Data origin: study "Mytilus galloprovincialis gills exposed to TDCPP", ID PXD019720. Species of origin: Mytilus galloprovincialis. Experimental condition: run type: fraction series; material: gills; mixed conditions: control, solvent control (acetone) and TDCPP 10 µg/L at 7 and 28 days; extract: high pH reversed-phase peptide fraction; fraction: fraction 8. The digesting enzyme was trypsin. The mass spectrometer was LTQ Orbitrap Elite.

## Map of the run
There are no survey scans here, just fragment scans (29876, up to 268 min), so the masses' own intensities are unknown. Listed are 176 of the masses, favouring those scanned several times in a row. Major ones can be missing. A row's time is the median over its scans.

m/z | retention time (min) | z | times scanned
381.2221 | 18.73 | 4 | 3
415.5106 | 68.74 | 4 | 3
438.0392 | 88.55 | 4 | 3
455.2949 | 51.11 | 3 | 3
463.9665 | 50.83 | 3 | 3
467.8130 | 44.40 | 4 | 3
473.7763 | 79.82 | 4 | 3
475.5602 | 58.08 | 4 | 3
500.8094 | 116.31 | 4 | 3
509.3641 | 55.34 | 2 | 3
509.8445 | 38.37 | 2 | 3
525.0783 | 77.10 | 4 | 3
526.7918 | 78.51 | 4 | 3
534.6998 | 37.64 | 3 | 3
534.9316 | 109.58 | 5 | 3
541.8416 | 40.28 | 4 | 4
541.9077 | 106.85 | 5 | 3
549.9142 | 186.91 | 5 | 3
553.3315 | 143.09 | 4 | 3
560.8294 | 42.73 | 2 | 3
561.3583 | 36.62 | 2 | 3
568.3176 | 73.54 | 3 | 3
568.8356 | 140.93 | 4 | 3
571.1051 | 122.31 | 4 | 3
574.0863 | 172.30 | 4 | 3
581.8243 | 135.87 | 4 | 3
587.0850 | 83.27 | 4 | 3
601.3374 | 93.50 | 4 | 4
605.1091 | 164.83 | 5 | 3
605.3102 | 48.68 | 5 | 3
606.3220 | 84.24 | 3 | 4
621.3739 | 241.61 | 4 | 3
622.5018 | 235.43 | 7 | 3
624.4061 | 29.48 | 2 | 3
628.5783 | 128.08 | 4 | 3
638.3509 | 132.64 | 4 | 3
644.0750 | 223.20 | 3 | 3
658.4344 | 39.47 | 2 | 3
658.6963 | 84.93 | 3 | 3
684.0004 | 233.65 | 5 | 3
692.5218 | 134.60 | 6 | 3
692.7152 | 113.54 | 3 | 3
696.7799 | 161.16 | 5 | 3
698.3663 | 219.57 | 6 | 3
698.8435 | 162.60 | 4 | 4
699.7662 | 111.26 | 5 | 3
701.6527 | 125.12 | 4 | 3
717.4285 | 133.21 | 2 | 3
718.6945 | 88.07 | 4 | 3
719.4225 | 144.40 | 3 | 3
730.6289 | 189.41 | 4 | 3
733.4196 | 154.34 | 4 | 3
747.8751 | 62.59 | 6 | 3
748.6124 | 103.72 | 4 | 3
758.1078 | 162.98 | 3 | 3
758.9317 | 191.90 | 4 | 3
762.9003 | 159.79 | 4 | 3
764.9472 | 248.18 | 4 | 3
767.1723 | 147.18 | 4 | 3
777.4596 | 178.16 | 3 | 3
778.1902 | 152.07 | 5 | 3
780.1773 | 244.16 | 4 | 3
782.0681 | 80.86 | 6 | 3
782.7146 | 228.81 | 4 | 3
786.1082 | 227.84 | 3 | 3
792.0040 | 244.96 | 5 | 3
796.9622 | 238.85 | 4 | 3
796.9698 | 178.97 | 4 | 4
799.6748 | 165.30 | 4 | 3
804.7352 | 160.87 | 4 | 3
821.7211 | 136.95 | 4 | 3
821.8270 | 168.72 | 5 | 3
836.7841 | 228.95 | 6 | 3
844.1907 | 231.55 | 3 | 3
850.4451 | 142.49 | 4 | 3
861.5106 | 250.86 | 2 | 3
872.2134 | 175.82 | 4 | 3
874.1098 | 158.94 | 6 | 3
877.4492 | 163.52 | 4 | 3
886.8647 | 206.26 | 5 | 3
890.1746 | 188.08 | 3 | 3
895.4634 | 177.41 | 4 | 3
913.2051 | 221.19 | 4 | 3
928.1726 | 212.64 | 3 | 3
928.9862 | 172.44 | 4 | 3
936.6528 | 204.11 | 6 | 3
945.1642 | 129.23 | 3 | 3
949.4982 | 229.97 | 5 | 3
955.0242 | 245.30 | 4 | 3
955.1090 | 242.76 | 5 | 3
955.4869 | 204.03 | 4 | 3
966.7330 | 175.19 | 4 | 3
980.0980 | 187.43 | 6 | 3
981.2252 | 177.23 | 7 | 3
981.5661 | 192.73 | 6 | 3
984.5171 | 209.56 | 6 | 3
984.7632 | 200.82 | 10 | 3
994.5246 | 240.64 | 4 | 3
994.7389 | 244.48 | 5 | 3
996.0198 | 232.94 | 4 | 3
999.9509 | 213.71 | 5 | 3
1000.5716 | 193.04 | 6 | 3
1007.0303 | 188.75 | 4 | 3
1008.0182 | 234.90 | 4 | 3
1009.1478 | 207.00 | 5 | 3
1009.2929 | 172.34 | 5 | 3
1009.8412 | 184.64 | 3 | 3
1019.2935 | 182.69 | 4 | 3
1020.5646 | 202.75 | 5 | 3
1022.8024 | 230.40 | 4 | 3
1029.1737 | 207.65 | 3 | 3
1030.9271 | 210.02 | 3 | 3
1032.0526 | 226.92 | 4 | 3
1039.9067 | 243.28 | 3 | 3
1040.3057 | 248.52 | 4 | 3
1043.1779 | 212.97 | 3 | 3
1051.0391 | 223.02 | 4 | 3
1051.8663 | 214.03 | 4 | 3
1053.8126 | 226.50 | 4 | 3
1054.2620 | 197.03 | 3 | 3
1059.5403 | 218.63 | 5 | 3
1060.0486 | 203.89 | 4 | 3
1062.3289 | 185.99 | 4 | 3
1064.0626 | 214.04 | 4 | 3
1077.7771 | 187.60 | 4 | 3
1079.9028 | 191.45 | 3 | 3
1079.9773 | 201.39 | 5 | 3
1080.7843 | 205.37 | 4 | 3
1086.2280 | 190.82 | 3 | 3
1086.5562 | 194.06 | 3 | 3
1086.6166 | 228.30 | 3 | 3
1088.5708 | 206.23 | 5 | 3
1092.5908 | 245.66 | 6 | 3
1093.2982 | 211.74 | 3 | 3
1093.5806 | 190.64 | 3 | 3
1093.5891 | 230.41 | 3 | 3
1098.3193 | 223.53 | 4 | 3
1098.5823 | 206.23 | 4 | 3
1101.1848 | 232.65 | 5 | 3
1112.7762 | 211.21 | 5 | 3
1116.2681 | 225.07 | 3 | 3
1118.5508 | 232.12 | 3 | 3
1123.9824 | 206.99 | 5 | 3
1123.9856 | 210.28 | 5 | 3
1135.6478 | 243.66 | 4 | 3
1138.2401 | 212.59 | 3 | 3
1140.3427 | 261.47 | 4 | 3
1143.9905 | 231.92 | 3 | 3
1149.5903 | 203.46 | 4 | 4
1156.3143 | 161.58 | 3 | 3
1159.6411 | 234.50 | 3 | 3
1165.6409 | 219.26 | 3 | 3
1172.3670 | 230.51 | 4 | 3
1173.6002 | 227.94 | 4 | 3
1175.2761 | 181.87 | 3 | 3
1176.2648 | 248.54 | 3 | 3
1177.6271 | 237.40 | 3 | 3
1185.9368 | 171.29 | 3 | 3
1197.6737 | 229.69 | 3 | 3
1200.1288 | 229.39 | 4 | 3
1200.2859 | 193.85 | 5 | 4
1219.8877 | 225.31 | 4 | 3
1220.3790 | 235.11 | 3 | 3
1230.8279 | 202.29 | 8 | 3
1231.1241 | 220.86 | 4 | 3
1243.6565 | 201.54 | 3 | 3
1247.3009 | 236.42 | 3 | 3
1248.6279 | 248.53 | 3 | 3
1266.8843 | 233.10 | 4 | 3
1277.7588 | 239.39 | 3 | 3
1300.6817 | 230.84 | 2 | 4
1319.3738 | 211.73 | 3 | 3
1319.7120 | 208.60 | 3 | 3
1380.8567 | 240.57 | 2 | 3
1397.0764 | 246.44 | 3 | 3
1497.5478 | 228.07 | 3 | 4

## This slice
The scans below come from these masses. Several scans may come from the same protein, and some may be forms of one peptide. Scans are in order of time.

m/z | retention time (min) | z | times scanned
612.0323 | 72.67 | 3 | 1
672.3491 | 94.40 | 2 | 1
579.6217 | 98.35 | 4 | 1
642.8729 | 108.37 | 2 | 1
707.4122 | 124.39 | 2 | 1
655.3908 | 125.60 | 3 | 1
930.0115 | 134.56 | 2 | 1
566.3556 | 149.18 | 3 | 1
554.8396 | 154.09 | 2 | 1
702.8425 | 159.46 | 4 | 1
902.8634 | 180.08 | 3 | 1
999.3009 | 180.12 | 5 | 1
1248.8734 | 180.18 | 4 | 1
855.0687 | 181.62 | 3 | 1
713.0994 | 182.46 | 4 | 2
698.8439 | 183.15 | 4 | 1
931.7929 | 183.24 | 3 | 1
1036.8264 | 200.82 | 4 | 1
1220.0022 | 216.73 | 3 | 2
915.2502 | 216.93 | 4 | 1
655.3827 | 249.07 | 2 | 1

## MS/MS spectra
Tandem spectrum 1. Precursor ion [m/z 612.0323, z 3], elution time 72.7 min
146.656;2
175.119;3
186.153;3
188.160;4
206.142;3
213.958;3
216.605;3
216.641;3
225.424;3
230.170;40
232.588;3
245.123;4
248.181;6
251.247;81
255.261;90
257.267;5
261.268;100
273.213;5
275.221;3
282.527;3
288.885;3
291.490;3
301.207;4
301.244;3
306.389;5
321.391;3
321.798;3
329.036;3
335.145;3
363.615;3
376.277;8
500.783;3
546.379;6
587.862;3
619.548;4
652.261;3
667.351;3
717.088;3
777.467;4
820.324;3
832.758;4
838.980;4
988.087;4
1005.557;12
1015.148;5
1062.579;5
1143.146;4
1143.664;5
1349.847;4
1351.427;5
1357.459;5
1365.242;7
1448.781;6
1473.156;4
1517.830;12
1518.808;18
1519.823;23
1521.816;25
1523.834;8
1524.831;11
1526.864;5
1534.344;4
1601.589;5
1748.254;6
Labelled peaks: 376.277 [y1 +K[TMT6plex]], 546.379 [y3 +GI], 777.467 [y6 +GSS], 1005.557 [y8 +PM], 1062.579 [y9 +G], 301.207 [b1 +[TMT6plex]-A], 273.213 [a1], 230.170 [cleaved tag]
First choice: [TMT6plex]-AGGK[TMT6plex]GPMGSSGIK[TMT6plex]
Posterior probability: 85%
Could also be: none close

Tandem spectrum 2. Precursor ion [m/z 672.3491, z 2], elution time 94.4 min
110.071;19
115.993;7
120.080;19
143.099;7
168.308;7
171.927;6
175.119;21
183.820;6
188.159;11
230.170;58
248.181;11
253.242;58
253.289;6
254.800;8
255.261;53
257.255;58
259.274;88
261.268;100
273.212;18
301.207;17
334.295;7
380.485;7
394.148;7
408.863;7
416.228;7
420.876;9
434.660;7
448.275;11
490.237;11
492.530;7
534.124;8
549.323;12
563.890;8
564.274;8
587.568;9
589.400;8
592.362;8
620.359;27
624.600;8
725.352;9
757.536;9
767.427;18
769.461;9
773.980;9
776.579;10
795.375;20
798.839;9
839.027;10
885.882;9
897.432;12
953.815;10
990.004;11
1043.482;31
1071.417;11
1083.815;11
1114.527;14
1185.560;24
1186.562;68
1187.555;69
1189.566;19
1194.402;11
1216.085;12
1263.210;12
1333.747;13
Labelled peaks: 175.119 [y1 +R], 490.237 [y5], 795.375 [y8 +AFS], 1043.482 [y10 +FT], 301.207 [b1 +[TMT6plex]-A], 448.275 [b2 +F], 549.323 [b3 +T], 620.359 [b4 +A], 767.427 [b5 +F], 273.212 [a1], 592.362 [a4], 120.080 [imm(F)], 230.170 [cleaved tag]
First choice: [TMT6plex]-AFTAFSGSGNR
Posterior probability: 99%
Could also be: none close

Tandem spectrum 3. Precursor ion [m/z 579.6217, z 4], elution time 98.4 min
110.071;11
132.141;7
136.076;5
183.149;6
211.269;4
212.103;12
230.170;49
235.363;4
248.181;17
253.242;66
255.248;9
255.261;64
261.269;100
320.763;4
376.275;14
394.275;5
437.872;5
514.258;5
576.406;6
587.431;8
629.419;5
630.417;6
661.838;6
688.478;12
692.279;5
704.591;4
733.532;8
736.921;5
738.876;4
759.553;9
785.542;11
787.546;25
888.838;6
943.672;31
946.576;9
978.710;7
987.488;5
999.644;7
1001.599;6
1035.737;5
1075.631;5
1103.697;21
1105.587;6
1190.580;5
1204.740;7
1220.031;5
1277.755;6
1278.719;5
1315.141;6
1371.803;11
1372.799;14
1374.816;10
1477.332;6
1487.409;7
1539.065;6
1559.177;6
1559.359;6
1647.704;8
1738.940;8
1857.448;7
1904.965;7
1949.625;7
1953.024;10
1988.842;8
Labelled peaks: 376.275 [y1 +K[TMT6plex]], 733.532 [y2 +K[TMT6plex]], 943.672 [y4 +PI], 1103.697 [y5 +C[Carbamidomethyl]], 1204.740 [y6 +T], 587.431 [b1 +[TMT6plex]-K[TMT6plex]], 688.478 [b2 +T], 787.546 [b3 +V], 394.275 [b3++], 1372.799 [b8], 759.553 [a3], 230.170 [cleaved tag]
First choice: [TMT6plex]-K[TMT6plex]TVPNLTC[Carbamidomethyl]PIK[TMT6plex]K[TMT6plex]
Posterior probability: 99%
Could also be: none close

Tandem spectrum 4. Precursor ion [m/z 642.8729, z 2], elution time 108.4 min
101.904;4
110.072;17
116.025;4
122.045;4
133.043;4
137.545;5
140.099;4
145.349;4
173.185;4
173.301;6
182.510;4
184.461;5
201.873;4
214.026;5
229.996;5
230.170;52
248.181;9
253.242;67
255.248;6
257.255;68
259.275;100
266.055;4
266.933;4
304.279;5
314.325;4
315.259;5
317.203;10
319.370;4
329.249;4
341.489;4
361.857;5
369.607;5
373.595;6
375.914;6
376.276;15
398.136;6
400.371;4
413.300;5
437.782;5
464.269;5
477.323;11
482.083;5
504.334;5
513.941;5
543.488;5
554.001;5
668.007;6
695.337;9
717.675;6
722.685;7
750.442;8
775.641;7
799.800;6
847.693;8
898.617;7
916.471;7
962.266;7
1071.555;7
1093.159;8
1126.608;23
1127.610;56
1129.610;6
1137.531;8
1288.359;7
Labelled peaks: 376.276 [y1 +K[TMT6plex]], 477.323 [y2 +T], 750.442 [y4 +C[Carbamidomethyl]L], 317.203 [b1 +[TMT6plex]-S], 464.269 [b2 +F], 695.337 [b4 +AC[Carbamidomethyl]], 133.043 [imm(C(cam))], 230.170 [cleaved tag]
First choice: [TMT6plex]-SFAC[Carbamidomethyl]LTK[TMT6plex]
Posterior probability: 90%
Could also be: none close

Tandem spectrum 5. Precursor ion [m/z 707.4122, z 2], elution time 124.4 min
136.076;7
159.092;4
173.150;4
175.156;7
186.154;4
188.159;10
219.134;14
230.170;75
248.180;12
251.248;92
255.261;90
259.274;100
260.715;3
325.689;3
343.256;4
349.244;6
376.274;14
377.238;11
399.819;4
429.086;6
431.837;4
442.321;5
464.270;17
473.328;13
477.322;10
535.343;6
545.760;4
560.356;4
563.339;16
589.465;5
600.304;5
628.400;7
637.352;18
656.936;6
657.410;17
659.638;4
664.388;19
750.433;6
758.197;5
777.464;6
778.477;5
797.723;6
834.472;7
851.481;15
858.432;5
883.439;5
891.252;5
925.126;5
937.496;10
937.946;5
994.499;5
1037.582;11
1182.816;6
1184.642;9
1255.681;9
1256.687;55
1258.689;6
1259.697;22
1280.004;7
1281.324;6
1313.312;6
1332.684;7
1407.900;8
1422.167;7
Labelled peaks: 376.274 [y1 +K[TMT6plex]], 477.322 [y2 +T], 637.352 [y3 +C[Carbamidomethyl]], 750.433 [y4 +I], 851.481 [y5 +T], 1037.582 [y7 +SV], 377.238 [b1 +[TMT6plex]-F], 464.270 [b2 +S], 563.339 [b3 +V], 664.388 [b4 +T], 777.464 [b5 +I], 937.496 [b6 +C[Carbamidomethyl]], 349.244 [a1], 535.343 [a3], 230.170 [cleaved tag]
First choice: [TMT6plex]-FSVTIC[Carbamidomethyl]TK[TMT6plex]
Posterior probability: 99%
Could also be: none close

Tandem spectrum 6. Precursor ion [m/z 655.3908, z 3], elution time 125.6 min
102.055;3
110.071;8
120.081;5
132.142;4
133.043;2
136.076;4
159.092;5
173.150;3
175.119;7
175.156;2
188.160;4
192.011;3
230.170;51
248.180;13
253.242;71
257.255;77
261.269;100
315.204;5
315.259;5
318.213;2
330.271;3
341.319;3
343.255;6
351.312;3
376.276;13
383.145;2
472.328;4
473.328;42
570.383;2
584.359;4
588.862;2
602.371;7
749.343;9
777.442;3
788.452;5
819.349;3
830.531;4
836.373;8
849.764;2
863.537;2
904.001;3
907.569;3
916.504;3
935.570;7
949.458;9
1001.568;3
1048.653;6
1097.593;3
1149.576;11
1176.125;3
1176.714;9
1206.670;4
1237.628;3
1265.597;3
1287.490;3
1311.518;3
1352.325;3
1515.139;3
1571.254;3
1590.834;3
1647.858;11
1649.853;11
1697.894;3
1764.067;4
Labelled peaks: 376.276 [y1 +K[TMT6plex]], 473.328 [y2 +P], 602.371 [y3 +E], 788.452 [y4 +W], 916.504 [y5 +Q], 935.570 [b4], 1048.653 [b5 +I], 1176.714 [b6 +Q], 588.862 [b6++], 584.359 [y3-H2O], 830.531 [b3-H2O], 102.055 [imm(E)], 120.081 [imm(F)], 159.092 [imm(W)], 230.170 [cleaved tag]
First choice: [TMT6plex]-NK[TMT6plex]FSIQWEPK[TMT6plex]
Posterior probability: 99%
Could also be: none close

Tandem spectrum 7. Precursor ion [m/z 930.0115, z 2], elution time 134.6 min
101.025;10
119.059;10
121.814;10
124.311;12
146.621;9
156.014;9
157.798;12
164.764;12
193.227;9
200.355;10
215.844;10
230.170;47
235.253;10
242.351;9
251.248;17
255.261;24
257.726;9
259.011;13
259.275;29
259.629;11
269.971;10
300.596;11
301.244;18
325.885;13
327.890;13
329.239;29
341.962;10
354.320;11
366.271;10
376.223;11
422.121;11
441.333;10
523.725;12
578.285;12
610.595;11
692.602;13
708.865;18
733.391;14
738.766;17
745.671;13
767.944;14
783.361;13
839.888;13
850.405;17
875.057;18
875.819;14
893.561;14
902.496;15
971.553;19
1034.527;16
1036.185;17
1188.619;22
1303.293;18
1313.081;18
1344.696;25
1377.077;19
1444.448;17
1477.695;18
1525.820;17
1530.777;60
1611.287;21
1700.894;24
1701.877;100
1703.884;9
Labelled peaks: 1188.619 [y10], 1344.696 [y12 +GV], 1530.777 [y13 +W], 329.239 [b1 +[TMT6plex]-V], 971.553 [b7], 301.244 [a1], 230.170 [cleaved tag]
First choice: [TMT6plex]-VWGVQTAQC[Carbamidomethyl]AQIIR
Posterior probability: 90%
Could also be: none close

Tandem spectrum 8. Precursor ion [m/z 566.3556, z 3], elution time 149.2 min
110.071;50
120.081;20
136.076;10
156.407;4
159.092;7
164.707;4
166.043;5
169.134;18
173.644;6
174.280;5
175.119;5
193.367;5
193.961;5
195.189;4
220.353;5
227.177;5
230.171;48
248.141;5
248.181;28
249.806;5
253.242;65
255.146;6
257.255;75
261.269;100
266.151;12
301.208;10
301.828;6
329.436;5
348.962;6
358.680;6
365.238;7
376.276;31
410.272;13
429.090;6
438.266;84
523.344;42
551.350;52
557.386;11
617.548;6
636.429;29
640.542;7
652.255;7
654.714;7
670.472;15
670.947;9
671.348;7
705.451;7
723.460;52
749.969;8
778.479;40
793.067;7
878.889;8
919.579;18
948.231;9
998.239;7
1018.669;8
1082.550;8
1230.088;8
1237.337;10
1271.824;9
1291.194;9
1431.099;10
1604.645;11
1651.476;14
Labelled peaks: 376.276 [y1 +K[TMT6plex]], 523.344 [y2 +F], 636.429 [y3 +L], 723.460 [y4 +S], 919.579 [y6 +PV], 301.208 [b1 +[TMT6plex]-A], 438.266 [b2 +H], 551.350 [b3 +L], 778.479 [b5 +IN], 705.451 [y4-H2O], 410.272 [a2], 227.177 [internal LI], 110.071 [imm(H)], 120.081 [imm(F)], 230.171 [cleaved tag]
First choice: [TMT6plex]-AHLINPVSLFK[TMT6plex]
Posterior probability: 99%
Could also be: none close

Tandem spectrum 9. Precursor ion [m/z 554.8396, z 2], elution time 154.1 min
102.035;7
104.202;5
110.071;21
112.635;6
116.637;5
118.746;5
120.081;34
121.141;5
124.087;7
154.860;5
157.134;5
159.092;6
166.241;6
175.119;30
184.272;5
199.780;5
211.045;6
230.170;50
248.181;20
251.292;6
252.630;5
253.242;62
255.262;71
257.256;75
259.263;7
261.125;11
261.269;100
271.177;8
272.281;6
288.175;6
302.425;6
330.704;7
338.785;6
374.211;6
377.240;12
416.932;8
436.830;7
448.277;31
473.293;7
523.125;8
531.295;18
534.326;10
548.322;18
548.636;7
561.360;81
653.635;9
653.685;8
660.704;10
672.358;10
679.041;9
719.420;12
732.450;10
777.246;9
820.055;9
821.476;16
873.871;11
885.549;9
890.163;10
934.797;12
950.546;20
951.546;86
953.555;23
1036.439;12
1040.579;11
Labelled peaks: 175.119 [y1 +R], 548.322 [y4 +PYL], 732.450 [y6 +AL], 377.240 [b1 +[TMT6plex]-F], 448.277 [b2 +A], 561.360 [b3 +L], 821.476 [b5 +PY], 271.177 [y2-NH3], 531.295 [y4-NH3], 374.211 [internal LPY], 120.081 [imm(F)], 230.170 [cleaved tag]
First choice: [TMT6plex]-FALPYLR
Posterior probability: 90%
Could also be: none close

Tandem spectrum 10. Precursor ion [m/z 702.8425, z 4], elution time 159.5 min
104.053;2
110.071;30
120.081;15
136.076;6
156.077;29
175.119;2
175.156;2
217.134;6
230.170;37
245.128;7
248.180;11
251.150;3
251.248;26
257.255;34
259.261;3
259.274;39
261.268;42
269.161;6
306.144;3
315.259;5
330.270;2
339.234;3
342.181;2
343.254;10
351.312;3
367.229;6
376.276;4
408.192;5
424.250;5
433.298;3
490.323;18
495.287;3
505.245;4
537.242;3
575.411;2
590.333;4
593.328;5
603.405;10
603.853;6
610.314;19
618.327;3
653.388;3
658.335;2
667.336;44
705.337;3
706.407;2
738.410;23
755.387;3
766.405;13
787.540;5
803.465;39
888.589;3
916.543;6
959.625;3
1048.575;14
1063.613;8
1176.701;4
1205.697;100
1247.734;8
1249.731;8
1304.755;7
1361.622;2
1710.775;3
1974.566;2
Labelled peaks: 156.077 [y1 +H], 269.161 [y2 +L], 705.337 [y6], 367.229 [b1 +[TMT6plex]-H], 424.250 [b2 +G], 495.287 [b3 +A], 610.314 [b4 +D], 667.336 [b5 +G], 766.405 [b6 +V], 251.150 [y2-H2O], 1361.622 [y12-CH4SO], 339.234 [a1], 738.410 [a6], 306.144 [internal FTG], 342.181 [internal PPF], 408.192 [internal PFY], 505.245 [internal PPFY], 618.327 [internal PPFYI], 658.335 [internal PFYIH], 755.387 [internal PPFYIH], 104.053 [imm(M)], 110.071 [imm(H)], 120.081 [imm(F)], 136.076 [imm(Y)], 230.170 [cleaved tag]
First choice: [TMT6plex]-HGADGVPPFYIHTM[Oxidation]STFTGFMLH
Posterior probability: 90%
Could also be: none close

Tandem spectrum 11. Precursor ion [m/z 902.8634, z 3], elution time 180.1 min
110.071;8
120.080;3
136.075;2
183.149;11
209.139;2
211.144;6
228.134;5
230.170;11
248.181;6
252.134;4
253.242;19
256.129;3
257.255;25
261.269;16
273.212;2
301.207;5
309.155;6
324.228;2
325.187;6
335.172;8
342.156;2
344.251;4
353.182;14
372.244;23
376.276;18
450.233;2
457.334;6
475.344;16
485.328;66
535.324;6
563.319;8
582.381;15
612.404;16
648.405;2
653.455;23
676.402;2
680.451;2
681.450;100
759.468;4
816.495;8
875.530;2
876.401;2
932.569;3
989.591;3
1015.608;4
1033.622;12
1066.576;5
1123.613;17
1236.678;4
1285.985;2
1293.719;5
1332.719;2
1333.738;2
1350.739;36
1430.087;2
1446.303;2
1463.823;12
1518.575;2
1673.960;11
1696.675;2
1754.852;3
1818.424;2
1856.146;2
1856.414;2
Labelled peaks: 376.276 [y1 +K[TMT6plex]], 475.344 [y2 +V], 612.404 [y3 +H], 759.468 [y4 +F], 816.495 [y5 +G], 1066.576 [y7 +YS], 1123.613 [y8 +G], 1293.719 [y10 +GL], 1350.739 [y11 +G], 1463.823 [y12 +I], 1673.960 [y14 +PI], 301.207 [b1 +[TMT6plex]-A], 372.244 [b2 +A], 485.328 [b3 +L], 582.381 [b4 +P], 681.450 [b5 +V], 932.569 [b8 +PPG], 1033.622 [b9 +T], 1332.719 [y11-H2O], 1015.608 [b9-H2O], 273.212 [a1], 344.251 [a2], 457.334 [a3], 653.455 [a5], 183.149 [internal LP-CO], 211.144 [internal LP], 228.134 [internal IGG], 252.134 [internal PPG], 256.129 [internal PGT], 324.228 [internal PII], 342.156 [internal GFH], 353.182 [internal PPGT], 450.233 [internal PPGTP], 563.319 [internal PPGTPI], 110.071 [imm(H)], 120.080 [imm(F)], 136.075 [imm(Y)], 230.170 [cleaved tag]
First choice: [TMT6plex]-AALPVPPGTPIIGGLGYSGFHVK[TMT6plex]
Posterior probability: 99%
Could also be: none close

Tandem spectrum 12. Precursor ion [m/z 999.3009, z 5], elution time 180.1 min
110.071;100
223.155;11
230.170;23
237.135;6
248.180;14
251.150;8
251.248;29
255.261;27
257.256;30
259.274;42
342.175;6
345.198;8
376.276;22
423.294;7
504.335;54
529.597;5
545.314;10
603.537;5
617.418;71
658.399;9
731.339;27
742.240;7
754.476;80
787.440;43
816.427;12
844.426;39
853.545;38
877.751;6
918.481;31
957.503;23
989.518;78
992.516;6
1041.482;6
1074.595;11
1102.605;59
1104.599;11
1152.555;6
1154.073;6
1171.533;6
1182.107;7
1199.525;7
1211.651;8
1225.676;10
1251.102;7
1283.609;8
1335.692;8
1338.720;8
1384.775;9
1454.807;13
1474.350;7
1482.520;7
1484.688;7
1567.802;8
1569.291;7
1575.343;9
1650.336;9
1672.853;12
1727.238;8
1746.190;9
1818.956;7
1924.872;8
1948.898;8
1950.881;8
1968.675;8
Labelled peaks: 376.276 [y1 +K[TMT6plex]], 504.335 [y2 +Q], 617.418 [y3 +L], 754.476 [y4 +H], 853.545 [y5 +V], 1454.807 [y11], 957.503 [y15++], 345.198 [b1 +[TMT6plex]-D], 545.314 [b3 +SI], 658.399 [b4 +L], 787.440 [b5 +E], 918.481 [b6 +M], 989.518 [b7 +A], 1102.605 [b8 +L], 1338.720 [b10 +HV], 1567.802 [b12 +ND], 844.426 [b13-NH3++], 223.155 [internal LH-CO], 237.135 [internal HV], 251.150 [internal LH], 110.071 [imm(H)], 230.170 [cleaved tag]
First choice: [TMT6plex]-DSILEMALHVNDHDEMIIHADAEHLELGC[Carbamidomethyl]ASNSEIVHLQK[TMT6plex]
Posterior probability: 90%
Could also be: none close

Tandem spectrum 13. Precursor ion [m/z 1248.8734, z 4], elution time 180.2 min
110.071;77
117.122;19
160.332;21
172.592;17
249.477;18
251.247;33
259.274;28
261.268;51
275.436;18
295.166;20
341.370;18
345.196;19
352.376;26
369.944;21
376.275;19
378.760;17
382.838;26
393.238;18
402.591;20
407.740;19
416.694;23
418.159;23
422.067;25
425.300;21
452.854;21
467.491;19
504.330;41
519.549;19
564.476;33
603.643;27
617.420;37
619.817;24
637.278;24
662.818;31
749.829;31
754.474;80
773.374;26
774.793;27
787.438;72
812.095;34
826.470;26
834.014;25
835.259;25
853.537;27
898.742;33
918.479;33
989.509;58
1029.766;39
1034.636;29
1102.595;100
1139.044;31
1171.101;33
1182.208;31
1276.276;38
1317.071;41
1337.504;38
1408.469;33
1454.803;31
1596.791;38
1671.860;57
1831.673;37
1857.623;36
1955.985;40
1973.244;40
The same neutral mass as scan 12, at another charge and at about the same time. Shared peaks include that scan's b7, b8, y1, y2, y3, y4, y5 and y11.
Labelled peaks: 376.275 [y1 +K[TMT6plex]], 504.330 [y2 +Q], 617.420 [y3 +L], 754.474 [y4 +H], 853.537 [y5 +V], 1454.803 [y11], 1671.860 [y13 +GC[Carbamidomethyl]], 345.196 [b1 +[TMT6plex]-D], 787.438 [b5], 918.479 [b6 +M], 989.509 [b7 +A], 1102.595 [b8 +L], 110.071 [imm(H)]
First choice: [TMT6plex]-DSILEMALHVNDHDEMIIHADAEHLELGC[Carbamidomethyl]ASNSEIVHLQK[TMT6plex]
Posterior probability: 90%
Could also be: none close

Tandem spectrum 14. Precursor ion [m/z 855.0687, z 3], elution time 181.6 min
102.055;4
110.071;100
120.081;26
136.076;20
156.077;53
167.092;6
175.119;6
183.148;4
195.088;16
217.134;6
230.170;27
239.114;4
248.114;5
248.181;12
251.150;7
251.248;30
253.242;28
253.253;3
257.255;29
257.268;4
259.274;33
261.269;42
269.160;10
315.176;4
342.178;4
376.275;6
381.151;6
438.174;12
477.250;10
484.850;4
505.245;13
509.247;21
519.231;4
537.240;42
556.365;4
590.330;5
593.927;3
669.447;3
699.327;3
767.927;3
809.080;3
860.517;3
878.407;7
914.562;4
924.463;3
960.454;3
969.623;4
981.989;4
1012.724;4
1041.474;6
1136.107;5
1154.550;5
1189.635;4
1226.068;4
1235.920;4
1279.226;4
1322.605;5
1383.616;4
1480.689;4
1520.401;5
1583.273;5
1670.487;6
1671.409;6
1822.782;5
Labelled peaks: 156.077 [y1 +H], 269.160 [y2 +L], 195.088 [b2 +HG], 381.151 [b4 +AD], 438.174 [b5 +G], 537.240 [b6 +V], 878.407 [b9 +PPF], 1041.474 [b10 +Y], 1154.550 [b11 +I], 251.150 [y2-H2O], 248.114 [b3-H2O], 519.231 [b6-H2O], 167.092 [a2], 509.247 [a6], 239.114 [internal HT], 342.178 [internal PPF], 505.245 [internal PPFY], 110.071 [imm(H)], 120.081 [imm(F)], 136.076 [imm(Y)]
First choice: HGADGVPPFYIHTMSTFTGFMLH
Posterior probability: 90%
Could also be: none close

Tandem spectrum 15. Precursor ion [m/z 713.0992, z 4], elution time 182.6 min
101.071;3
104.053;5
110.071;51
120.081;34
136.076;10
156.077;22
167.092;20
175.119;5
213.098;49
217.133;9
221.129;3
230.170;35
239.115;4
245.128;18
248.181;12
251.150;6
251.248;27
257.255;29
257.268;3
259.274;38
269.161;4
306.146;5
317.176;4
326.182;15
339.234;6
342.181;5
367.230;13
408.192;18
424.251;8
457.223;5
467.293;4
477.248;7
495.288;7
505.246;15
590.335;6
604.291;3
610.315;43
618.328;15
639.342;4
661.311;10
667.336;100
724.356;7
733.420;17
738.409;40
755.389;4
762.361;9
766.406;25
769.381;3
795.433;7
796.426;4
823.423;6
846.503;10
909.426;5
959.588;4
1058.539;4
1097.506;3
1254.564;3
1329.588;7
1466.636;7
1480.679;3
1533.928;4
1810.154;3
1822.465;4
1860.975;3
Relative to scan 10, this peptide measures about 41.03 Da heavier. The peaks in common include scan 10's b1, b2, b3, b4, b5 and b6.
Labelled peaks: 213.098 [y1 +H[Carbamidomethyl]], 326.182 [y2 +L], 457.223 [y3 +M], 604.291 [y4 +F], 661.311 [y5 +G], 762.361 [y6 +T], 909.426 [y7 +F], 1097.506 [y9 +ST], 1329.588 [y11 +TM], 367.230 [b1 +[TMT6plex]-H], 424.251 [b2 +G], 495.288 [b3 +A], 610.315 [b4 +D], 667.336 [b5 +G], 766.406 [b6 +V], 339.234 [a1], 467.293 [a3], 639.342 [a5], 738.409 [a6], 217.133 [internal PF-CO], 239.115 [internal HT], 245.128 [internal PF], 251.150 [internal IH], 306.146 [internal FTG], 342.181 [internal PPF], 408.192 [internal PFY], 505.246 [internal PPFY], 618.328 [internal PPFYI], 755.389 [internal PPFYIH], 104.053 [imm(M)], 110.071 [imm(H)], 120.081 [imm(F)], 136.076 [imm(Y)], 230.170 [cleaved tag]
First choice: [TMT6plex]-HGADGVPPFYIHTMSTFTGFMLH[Carbamidomethyl]
Posterior probability: 70%
Could also be: none close

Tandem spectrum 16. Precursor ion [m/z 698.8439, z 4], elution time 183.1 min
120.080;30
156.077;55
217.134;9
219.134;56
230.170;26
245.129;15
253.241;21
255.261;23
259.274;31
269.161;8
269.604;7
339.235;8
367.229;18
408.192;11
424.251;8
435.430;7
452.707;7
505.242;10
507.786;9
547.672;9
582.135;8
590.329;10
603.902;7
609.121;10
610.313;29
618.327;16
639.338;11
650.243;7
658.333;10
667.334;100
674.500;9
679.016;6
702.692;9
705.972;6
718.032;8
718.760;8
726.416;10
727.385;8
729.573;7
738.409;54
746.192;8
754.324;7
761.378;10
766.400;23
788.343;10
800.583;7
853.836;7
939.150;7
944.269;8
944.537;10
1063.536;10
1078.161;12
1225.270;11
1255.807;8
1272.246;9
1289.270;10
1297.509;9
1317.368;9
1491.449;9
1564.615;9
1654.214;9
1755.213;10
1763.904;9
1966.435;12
Relative to scan 14, the neutral mass is about 229.16 Da heavier. The peaks in common include that scan's y1 and y2. Shifted by that mass: that scan's b2 to 424.251, b4 to 610.313, b5 to 667.334, b6 to 766.400.
Labelled peaks: 156.077 [y1 +H], 269.161 [y2 +L], 367.229 [b1 +[TMT6plex]-H], 424.251 [b2 +G], 610.313 [b4 +AD], 667.334 [b5 +G], 766.400 [b6 +V], 339.235 [a1], 639.338 [a5], 738.409 [a6], 408.192 [internal PFY], 505.242 [internal PPFY], 618.327 [internal PPFYI], 658.333 [internal PFYIH], 120.080 [imm(F)], 230.170 [cleaved tag]
First choice: [TMT6plex]-HGADGVPPFYIHTMSTFTGFMLH
Posterior probability: 90%
Could also be: none close

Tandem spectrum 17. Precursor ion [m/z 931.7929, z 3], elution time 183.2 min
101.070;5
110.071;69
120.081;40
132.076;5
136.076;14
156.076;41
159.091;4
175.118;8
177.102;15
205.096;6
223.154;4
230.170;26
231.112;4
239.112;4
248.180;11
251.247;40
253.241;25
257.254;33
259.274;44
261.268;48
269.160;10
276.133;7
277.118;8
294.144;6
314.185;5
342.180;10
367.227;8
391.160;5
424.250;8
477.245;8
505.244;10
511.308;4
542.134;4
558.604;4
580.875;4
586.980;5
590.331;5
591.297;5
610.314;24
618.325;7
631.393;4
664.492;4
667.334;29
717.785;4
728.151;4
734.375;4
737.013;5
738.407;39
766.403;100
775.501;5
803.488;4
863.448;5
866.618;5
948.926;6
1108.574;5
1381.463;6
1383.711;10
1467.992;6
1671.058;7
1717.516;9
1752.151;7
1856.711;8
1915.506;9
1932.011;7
Labelled peaks: 156.076 [y1 +H], 269.160 [y2 +L], 367.227 [b1 +[TMT6plex]-H], 424.250 [b2 +G], 610.314 [b4 +AD], 667.334 [b5 +G], 766.403 [b6 +V], 863.448 [b7 +P], 1383.711 [b11], 738.407 [a6], 177.102 [internal GF-CO], 205.096 [internal GF], 239.112 [internal HT], 342.180 [internal PPF], 505.244 [internal PPFY], 618.325 [internal PPFYI], 110.071 [imm(H)], 120.081 [imm(F)], 136.076 [imm(Y)], 230.170 [cleaved tag]
First choice: [TMT6plex]-HGADGVPPFYIHTMSTFTGFMLH at M+1
Posterior probability: 90%
Could also be: none close

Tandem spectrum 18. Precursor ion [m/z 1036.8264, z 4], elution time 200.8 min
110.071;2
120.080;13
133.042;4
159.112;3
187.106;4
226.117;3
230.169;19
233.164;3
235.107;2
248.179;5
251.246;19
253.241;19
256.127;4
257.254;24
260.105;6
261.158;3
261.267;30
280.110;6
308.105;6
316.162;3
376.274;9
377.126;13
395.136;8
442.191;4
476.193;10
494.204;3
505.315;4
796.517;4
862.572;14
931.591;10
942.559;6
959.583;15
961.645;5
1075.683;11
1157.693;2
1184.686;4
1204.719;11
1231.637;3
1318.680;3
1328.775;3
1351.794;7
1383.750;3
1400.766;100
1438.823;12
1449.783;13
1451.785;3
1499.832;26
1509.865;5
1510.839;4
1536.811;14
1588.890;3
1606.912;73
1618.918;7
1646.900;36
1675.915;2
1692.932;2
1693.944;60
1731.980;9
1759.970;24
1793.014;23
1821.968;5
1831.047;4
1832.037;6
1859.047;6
Labelled peaks: 376.274 [y1 +K[TMT6plex]], 505.315 [y2 +E], 862.572 [y3 +K[TMT6plex]], 961.645 [y4 +V], 1075.683 [y5 +N], 1204.719 [y6 +E], 1351.794 [y7 +F], 1438.823 [y8 +S], 1509.865 [y9 +A], 1606.912 [y10 +P], 1693.944 [y11 +S], 1793.014 [y12 +V], 796.517 [b5], 959.583 [b6 +Y], 1184.686 [b8 +PQ], 1400.766 [b10 +TD], 1499.832 [b11 +V], 1646.900 [b12 +F], 1759.970 [b13 +L], 1859.047 [b14 +V], 1588.890 [y10-H2O], 942.559 [b6-NH3], 1383.750 [b10-NH3], 931.591 [a6], 1731.980 [a13], 1831.047 [a14], 159.112 [internal SV-CO], 187.106 [internal SV], 226.117 [internal PQ], 233.164 [internal FL-CO], 235.107 [internal FS], 256.127 [internal SPA], 260.105 [internal VC[Carbamidomethyl]], 261.158 [internal FL], 280.110 [internal C[Carbamidomethyl]F-CO], 308.105 [internal C[Carbamidomethyl]F], 377.126 [internal C[Carbamidomethyl]FS-H2O], 395.136 [internal C[Carbamidomethyl]FS], 442.191 [internal PQTD], 494.204 [internal VC[Carbamidomethyl]FS], 120.080 [imm(F)], 133.042 [imm(C(cam))], 230.169 [cleaved tag], 1832.037 [a14 M+1]
First choice: [TMT6plex]-LRPLSYPQTDVFLVC[Carbamidomethyl]FSVVSPASFENVK[TMT6plex]EK[TMT6plex]
Posterior probability: 99%
Could also be: none close

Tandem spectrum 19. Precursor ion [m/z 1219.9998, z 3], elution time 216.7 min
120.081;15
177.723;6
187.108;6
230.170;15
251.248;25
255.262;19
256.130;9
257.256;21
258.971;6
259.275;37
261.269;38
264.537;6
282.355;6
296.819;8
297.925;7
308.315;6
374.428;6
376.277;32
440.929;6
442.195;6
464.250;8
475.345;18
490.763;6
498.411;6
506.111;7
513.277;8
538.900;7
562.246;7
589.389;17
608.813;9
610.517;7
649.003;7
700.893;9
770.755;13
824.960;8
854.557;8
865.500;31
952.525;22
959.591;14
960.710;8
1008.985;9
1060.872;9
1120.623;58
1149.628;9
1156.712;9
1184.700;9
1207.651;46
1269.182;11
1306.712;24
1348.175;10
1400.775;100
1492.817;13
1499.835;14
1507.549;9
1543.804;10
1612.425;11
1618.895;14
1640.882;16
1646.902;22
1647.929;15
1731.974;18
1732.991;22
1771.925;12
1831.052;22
Relative to scan 18, this peptide measures about 486.30 Da lighter. Recurring here: scan 18's b6, b8, b10, b11, b12 and y1. Moved by the same mass: that scan's y4 to 475.345 (y2 here), y5 to 589.389 (y3 here), y7 to 865.500 (y5 here), y8 to 952.525 (y6 here), y10 to 1120.623 (y8 here).
Labelled peaks: 376.277 [y1 +K[TMT6plex]], 475.345 [y2 +V], 589.389 [y3 +N], 865.500 [y5 +FE], 952.525 [y6 +S], 1120.623 [y8 +PA], 1207.651 [y9 +S], 1306.712 [y10 +V], 1492.817 [y12 +SV], 959.591 [b6], 1184.700 [b8 +PQ], 1400.775 [b10 +TD], 700.893 [b10++], 1499.835 [b11 +V], 1646.902 [b12 +F], 1156.712 [a8], 187.108 [internal SV], 256.130 [internal SPA], 442.195 [internal PQTD], 120.081 [imm(F)], 230.170 [cleaved tag]
First choice: [TMT6plex]-LRPLSYPQTDVFLVC[Carbamidomethyl]FSVVSPASFENVK[TMT6plex]
Posterior probability: 99%
Could also be: none close

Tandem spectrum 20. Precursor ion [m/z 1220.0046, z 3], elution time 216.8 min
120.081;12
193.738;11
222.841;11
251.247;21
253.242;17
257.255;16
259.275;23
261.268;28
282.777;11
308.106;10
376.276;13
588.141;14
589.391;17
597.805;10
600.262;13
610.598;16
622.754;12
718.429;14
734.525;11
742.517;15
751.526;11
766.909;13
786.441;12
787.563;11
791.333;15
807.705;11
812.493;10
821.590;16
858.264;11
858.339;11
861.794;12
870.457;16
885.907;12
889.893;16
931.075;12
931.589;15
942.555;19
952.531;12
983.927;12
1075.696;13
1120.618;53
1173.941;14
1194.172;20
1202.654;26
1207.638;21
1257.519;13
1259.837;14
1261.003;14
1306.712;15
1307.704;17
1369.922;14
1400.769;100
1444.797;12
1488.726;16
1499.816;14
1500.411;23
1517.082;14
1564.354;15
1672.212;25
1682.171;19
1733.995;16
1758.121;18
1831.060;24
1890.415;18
The same precursor as scan 19 and at about the same time. Recurring here: that scan's b10, b11, y1, y3, y6, y8, y9 and y10.
Labelled peaks: 376.276 [y1 +K[TMT6plex]], 589.391 [y3 +NV], 718.429 [y4 +E], 952.531 [y6 +SF], 1120.618 [y8 +PA], 1207.638 [y9 +S], 1306.712 [y10 +V], 1400.769 [b10], 1499.816 [b11 +V], 942.555 [b6-NH3], 120.081 [imm(F)], 1307.704 [y10 M+1]
First choice: [TMT6plex]-LRPLSYPQTDVFLVC[Carbamidomethyl]FSVVSPASFENVK[TMT6plex]
Posterior probability: 90%
Could also be: none close

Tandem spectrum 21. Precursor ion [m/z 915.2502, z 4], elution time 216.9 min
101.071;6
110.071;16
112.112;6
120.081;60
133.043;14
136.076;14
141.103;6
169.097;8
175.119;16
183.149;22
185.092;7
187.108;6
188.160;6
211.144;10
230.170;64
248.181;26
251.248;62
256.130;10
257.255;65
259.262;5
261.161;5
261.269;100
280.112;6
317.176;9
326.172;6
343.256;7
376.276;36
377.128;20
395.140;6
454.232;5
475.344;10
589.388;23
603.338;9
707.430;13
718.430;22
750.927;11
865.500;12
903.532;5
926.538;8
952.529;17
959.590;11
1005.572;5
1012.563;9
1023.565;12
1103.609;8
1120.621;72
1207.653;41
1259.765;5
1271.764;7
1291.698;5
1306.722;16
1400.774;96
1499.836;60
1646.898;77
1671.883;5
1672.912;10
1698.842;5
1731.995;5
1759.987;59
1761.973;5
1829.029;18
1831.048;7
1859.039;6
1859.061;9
Same neutral mass as scan 19, at another charge and at about the same time. Recurring here: that scan's y1, y2, y3, y5, y6, y8, y9 and y10.
Labelled peaks: 376.276 [y1 +K[TMT6plex]], 475.344 [y2 +V], 589.388 [y3 +N], 718.430 [y4 +E], 865.500 [y5 +F], 952.529 [y6 +S], 1023.565 [y7 +A], 1120.621 [y8 +P], 1207.653 [y9 +S], 1306.722 [y10 +V], 343.256 [b1 +[TMT6plex]-L], 959.590 [b6], 1400.774 [b10], 1499.836 [b11 +V], 1646.898 [b12 +F], 1759.987 [b13 +L], 1859.061 [b14 +V], 1731.995 [a13], 141.103 [internal PA-CO], 169.097 [internal PA], 183.149 [internal PL-CO], 185.092 [internal SP], 187.108 [internal SV], 211.144 [internal PL], 256.130 [internal SPA], 261.161 [internal FL], 377.128 [internal C[Carbamidomethyl]FS-H2O], 395.140 [internal C[Carbamidomethyl]FS], 101.071 [imm(Q)], 120.081 [imm(F)], 133.043 [imm(C(cam))], 136.076 [imm(Y)], 230.170 [cleaved tag]
First choice: [TMT6plex]-LRPLSYPQTDVFLVC[Carbamidomethyl]FSVVSPASFENVK[TMT6plex]
Posterior probability: 99%
Could also be: none close

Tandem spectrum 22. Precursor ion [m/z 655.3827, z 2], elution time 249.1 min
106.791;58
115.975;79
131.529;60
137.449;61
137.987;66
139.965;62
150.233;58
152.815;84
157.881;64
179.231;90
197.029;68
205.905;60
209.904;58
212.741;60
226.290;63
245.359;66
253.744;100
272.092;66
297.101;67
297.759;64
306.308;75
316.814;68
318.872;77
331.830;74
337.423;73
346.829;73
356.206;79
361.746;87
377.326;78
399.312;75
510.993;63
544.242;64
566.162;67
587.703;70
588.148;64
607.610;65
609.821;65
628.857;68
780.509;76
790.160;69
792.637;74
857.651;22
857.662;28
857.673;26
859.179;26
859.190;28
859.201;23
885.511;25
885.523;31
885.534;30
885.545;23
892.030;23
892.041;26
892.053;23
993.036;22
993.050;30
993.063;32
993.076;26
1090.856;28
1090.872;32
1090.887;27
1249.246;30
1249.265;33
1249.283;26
Labelled peaks: none
First choice: unknown

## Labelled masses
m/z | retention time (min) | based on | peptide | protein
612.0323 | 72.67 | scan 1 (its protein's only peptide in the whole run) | [TMT6plex]-AGGK[TMT6plex]GPMGSSGIK[TMT6plex] | Coiled-coil domain-containing protein 72 homolog (A0A8B6HC17) (rests on one peptide)
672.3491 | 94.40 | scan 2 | [TMT6plex]-AFTAFSGSGNR | Ubiquitin fusion degradation protein 1 (A0A8B6GXN4)
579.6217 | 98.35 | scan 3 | [TMT6plex]-K[TMT6plex]TVPNLTC[Carbamidomethyl]PIK[TMT6plex]K[TMT6plex] | MD-2-related lipid-recognition domain-containing protein (A0A8B6HSA5)
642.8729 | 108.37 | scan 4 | [TMT6plex]-SFAC[Carbamidomethyl]LTK[TMT6plex] | Ubiquitin fusion degradation protein 1 (A0A8B6GXN4)
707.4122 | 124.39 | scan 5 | [TMT6plex]-FSVTIC[Carbamidomethyl]TK[TMT6plex] | MgC1q6
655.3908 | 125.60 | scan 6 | [TMT6plex]-NK[TMT6plex]FSIQWEPK[TMT6plex] | MD-2-related lipid-recognition domain-containing protein (A0A8B6HSA5)
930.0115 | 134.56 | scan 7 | [TMT6plex]-VWGVQTAQC[Carbamidomethyl]AQIIR | Pre-mRNA-processing factor 19 (A0A8B6DEU6)
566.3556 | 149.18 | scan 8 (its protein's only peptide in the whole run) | [TMT6plex]-AHLINPVSLFK[TMT6plex] | Major facilitator superfamily (MFS) profile domain-containing protein (A0A8B6GR05) (rests on one peptide)
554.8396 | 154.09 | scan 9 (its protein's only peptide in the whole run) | [TMT6plex]-FALPYLR | Uroporphyrinogen decarboxylase (A0A8B6GKB3) (rests on one peptide)
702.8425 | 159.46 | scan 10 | [TMT6plex]-HGADGVPPFYIHTM[Oxidation]STFTGFMLH | MgC1q6
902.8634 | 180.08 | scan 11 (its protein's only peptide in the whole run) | [TMT6plex]-AALPVPPGTPIIGGLGYSGFHVK[TMT6plex] | Uncharacterized protein (A0A8B6DHD3) (rests on one peptide)
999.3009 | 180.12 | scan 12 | [TMT6plex]-DSILEMALHVNDHDEMIIHADAEHLELGC[Carbamidomethyl]ASNSEIVHLQK[TMT6plex] | MgC1q6
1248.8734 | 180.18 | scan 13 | [TMT6plex]-DSILEMALHVNDHDEMIIHADAEHLELGC[Carbamidomethyl]ASNSEIVHLQK[TMT6plex] | MgC1q6
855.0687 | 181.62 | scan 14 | HGADGVPPFYIHTMSTFTGFMLH | MgC1q6
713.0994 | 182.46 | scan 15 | [TMT6plex]-HGADGVPPFYIHTMSTFTGFMLH[Carbamidomethyl] (uncertain) | MgC1q6, if the peptide is right
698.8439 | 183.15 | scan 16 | [TMT6plex]-HGADGVPPFYIHTMSTFTGFMLH | MgC1q6
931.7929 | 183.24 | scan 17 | [TMT6plex]-HGADGVPPFYIHTMSTFTGFMLH at M+1 | MgC1q6
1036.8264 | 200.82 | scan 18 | [TMT6plex]-LRPLSYPQTDVFLVC[Carbamidomethyl]FSVVSPASFENVK[TMT6plex]EK[TMT6plex] | Cell division control protein 42 (A0A8B6BFM8)
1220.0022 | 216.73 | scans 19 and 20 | [TMT6plex]-LRPLSYPQTDVFLVC[Carbamidomethyl]FSVVSPASFENVK[TMT6plex] | Cell division control protein 42 (A0A8B6BFM8)
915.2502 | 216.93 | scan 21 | [TMT6plex]-LRPLSYPQTDVFLVC[Carbamidomethyl]FSVVSPASFENVK[TMT6plex] | Cell division control protein 42 (A0A8B6BFM8)
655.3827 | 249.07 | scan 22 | not assigned | -

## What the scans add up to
- Scans 2 and 4: 2 peptides of Ubiquitin fusion degradation protein 1 (MGAL_10B074245, A0A8B6GXN4). These scans cover residues 141-147 and 224-234 of its 304 residues.
- Scans 3 and 6: 2 peptides of MD-2-related lipid-recognition domain-containing protein (MGAL_10B057999, A0A8B6HSA5). These scans cover residues 257-266 and 319-330 of its 376 residues.
- Scans 5, 10, 12, 13, 14, 16 and 17: 3 peptides of Putative C1q domain containing protein MgC1q6 (MgC1q6, F0V443). These scans cover residues 152-159, 161-200 and 209-231 of its 231 residues. Scan 15 may belong here too.
- Scans 18, 19, 20 and 21: 2 peptides of Cell division control protein 42 (MGAL_10B017043, A0A8B6BFM8). These scans cover residues 464-493 of its 588 residues.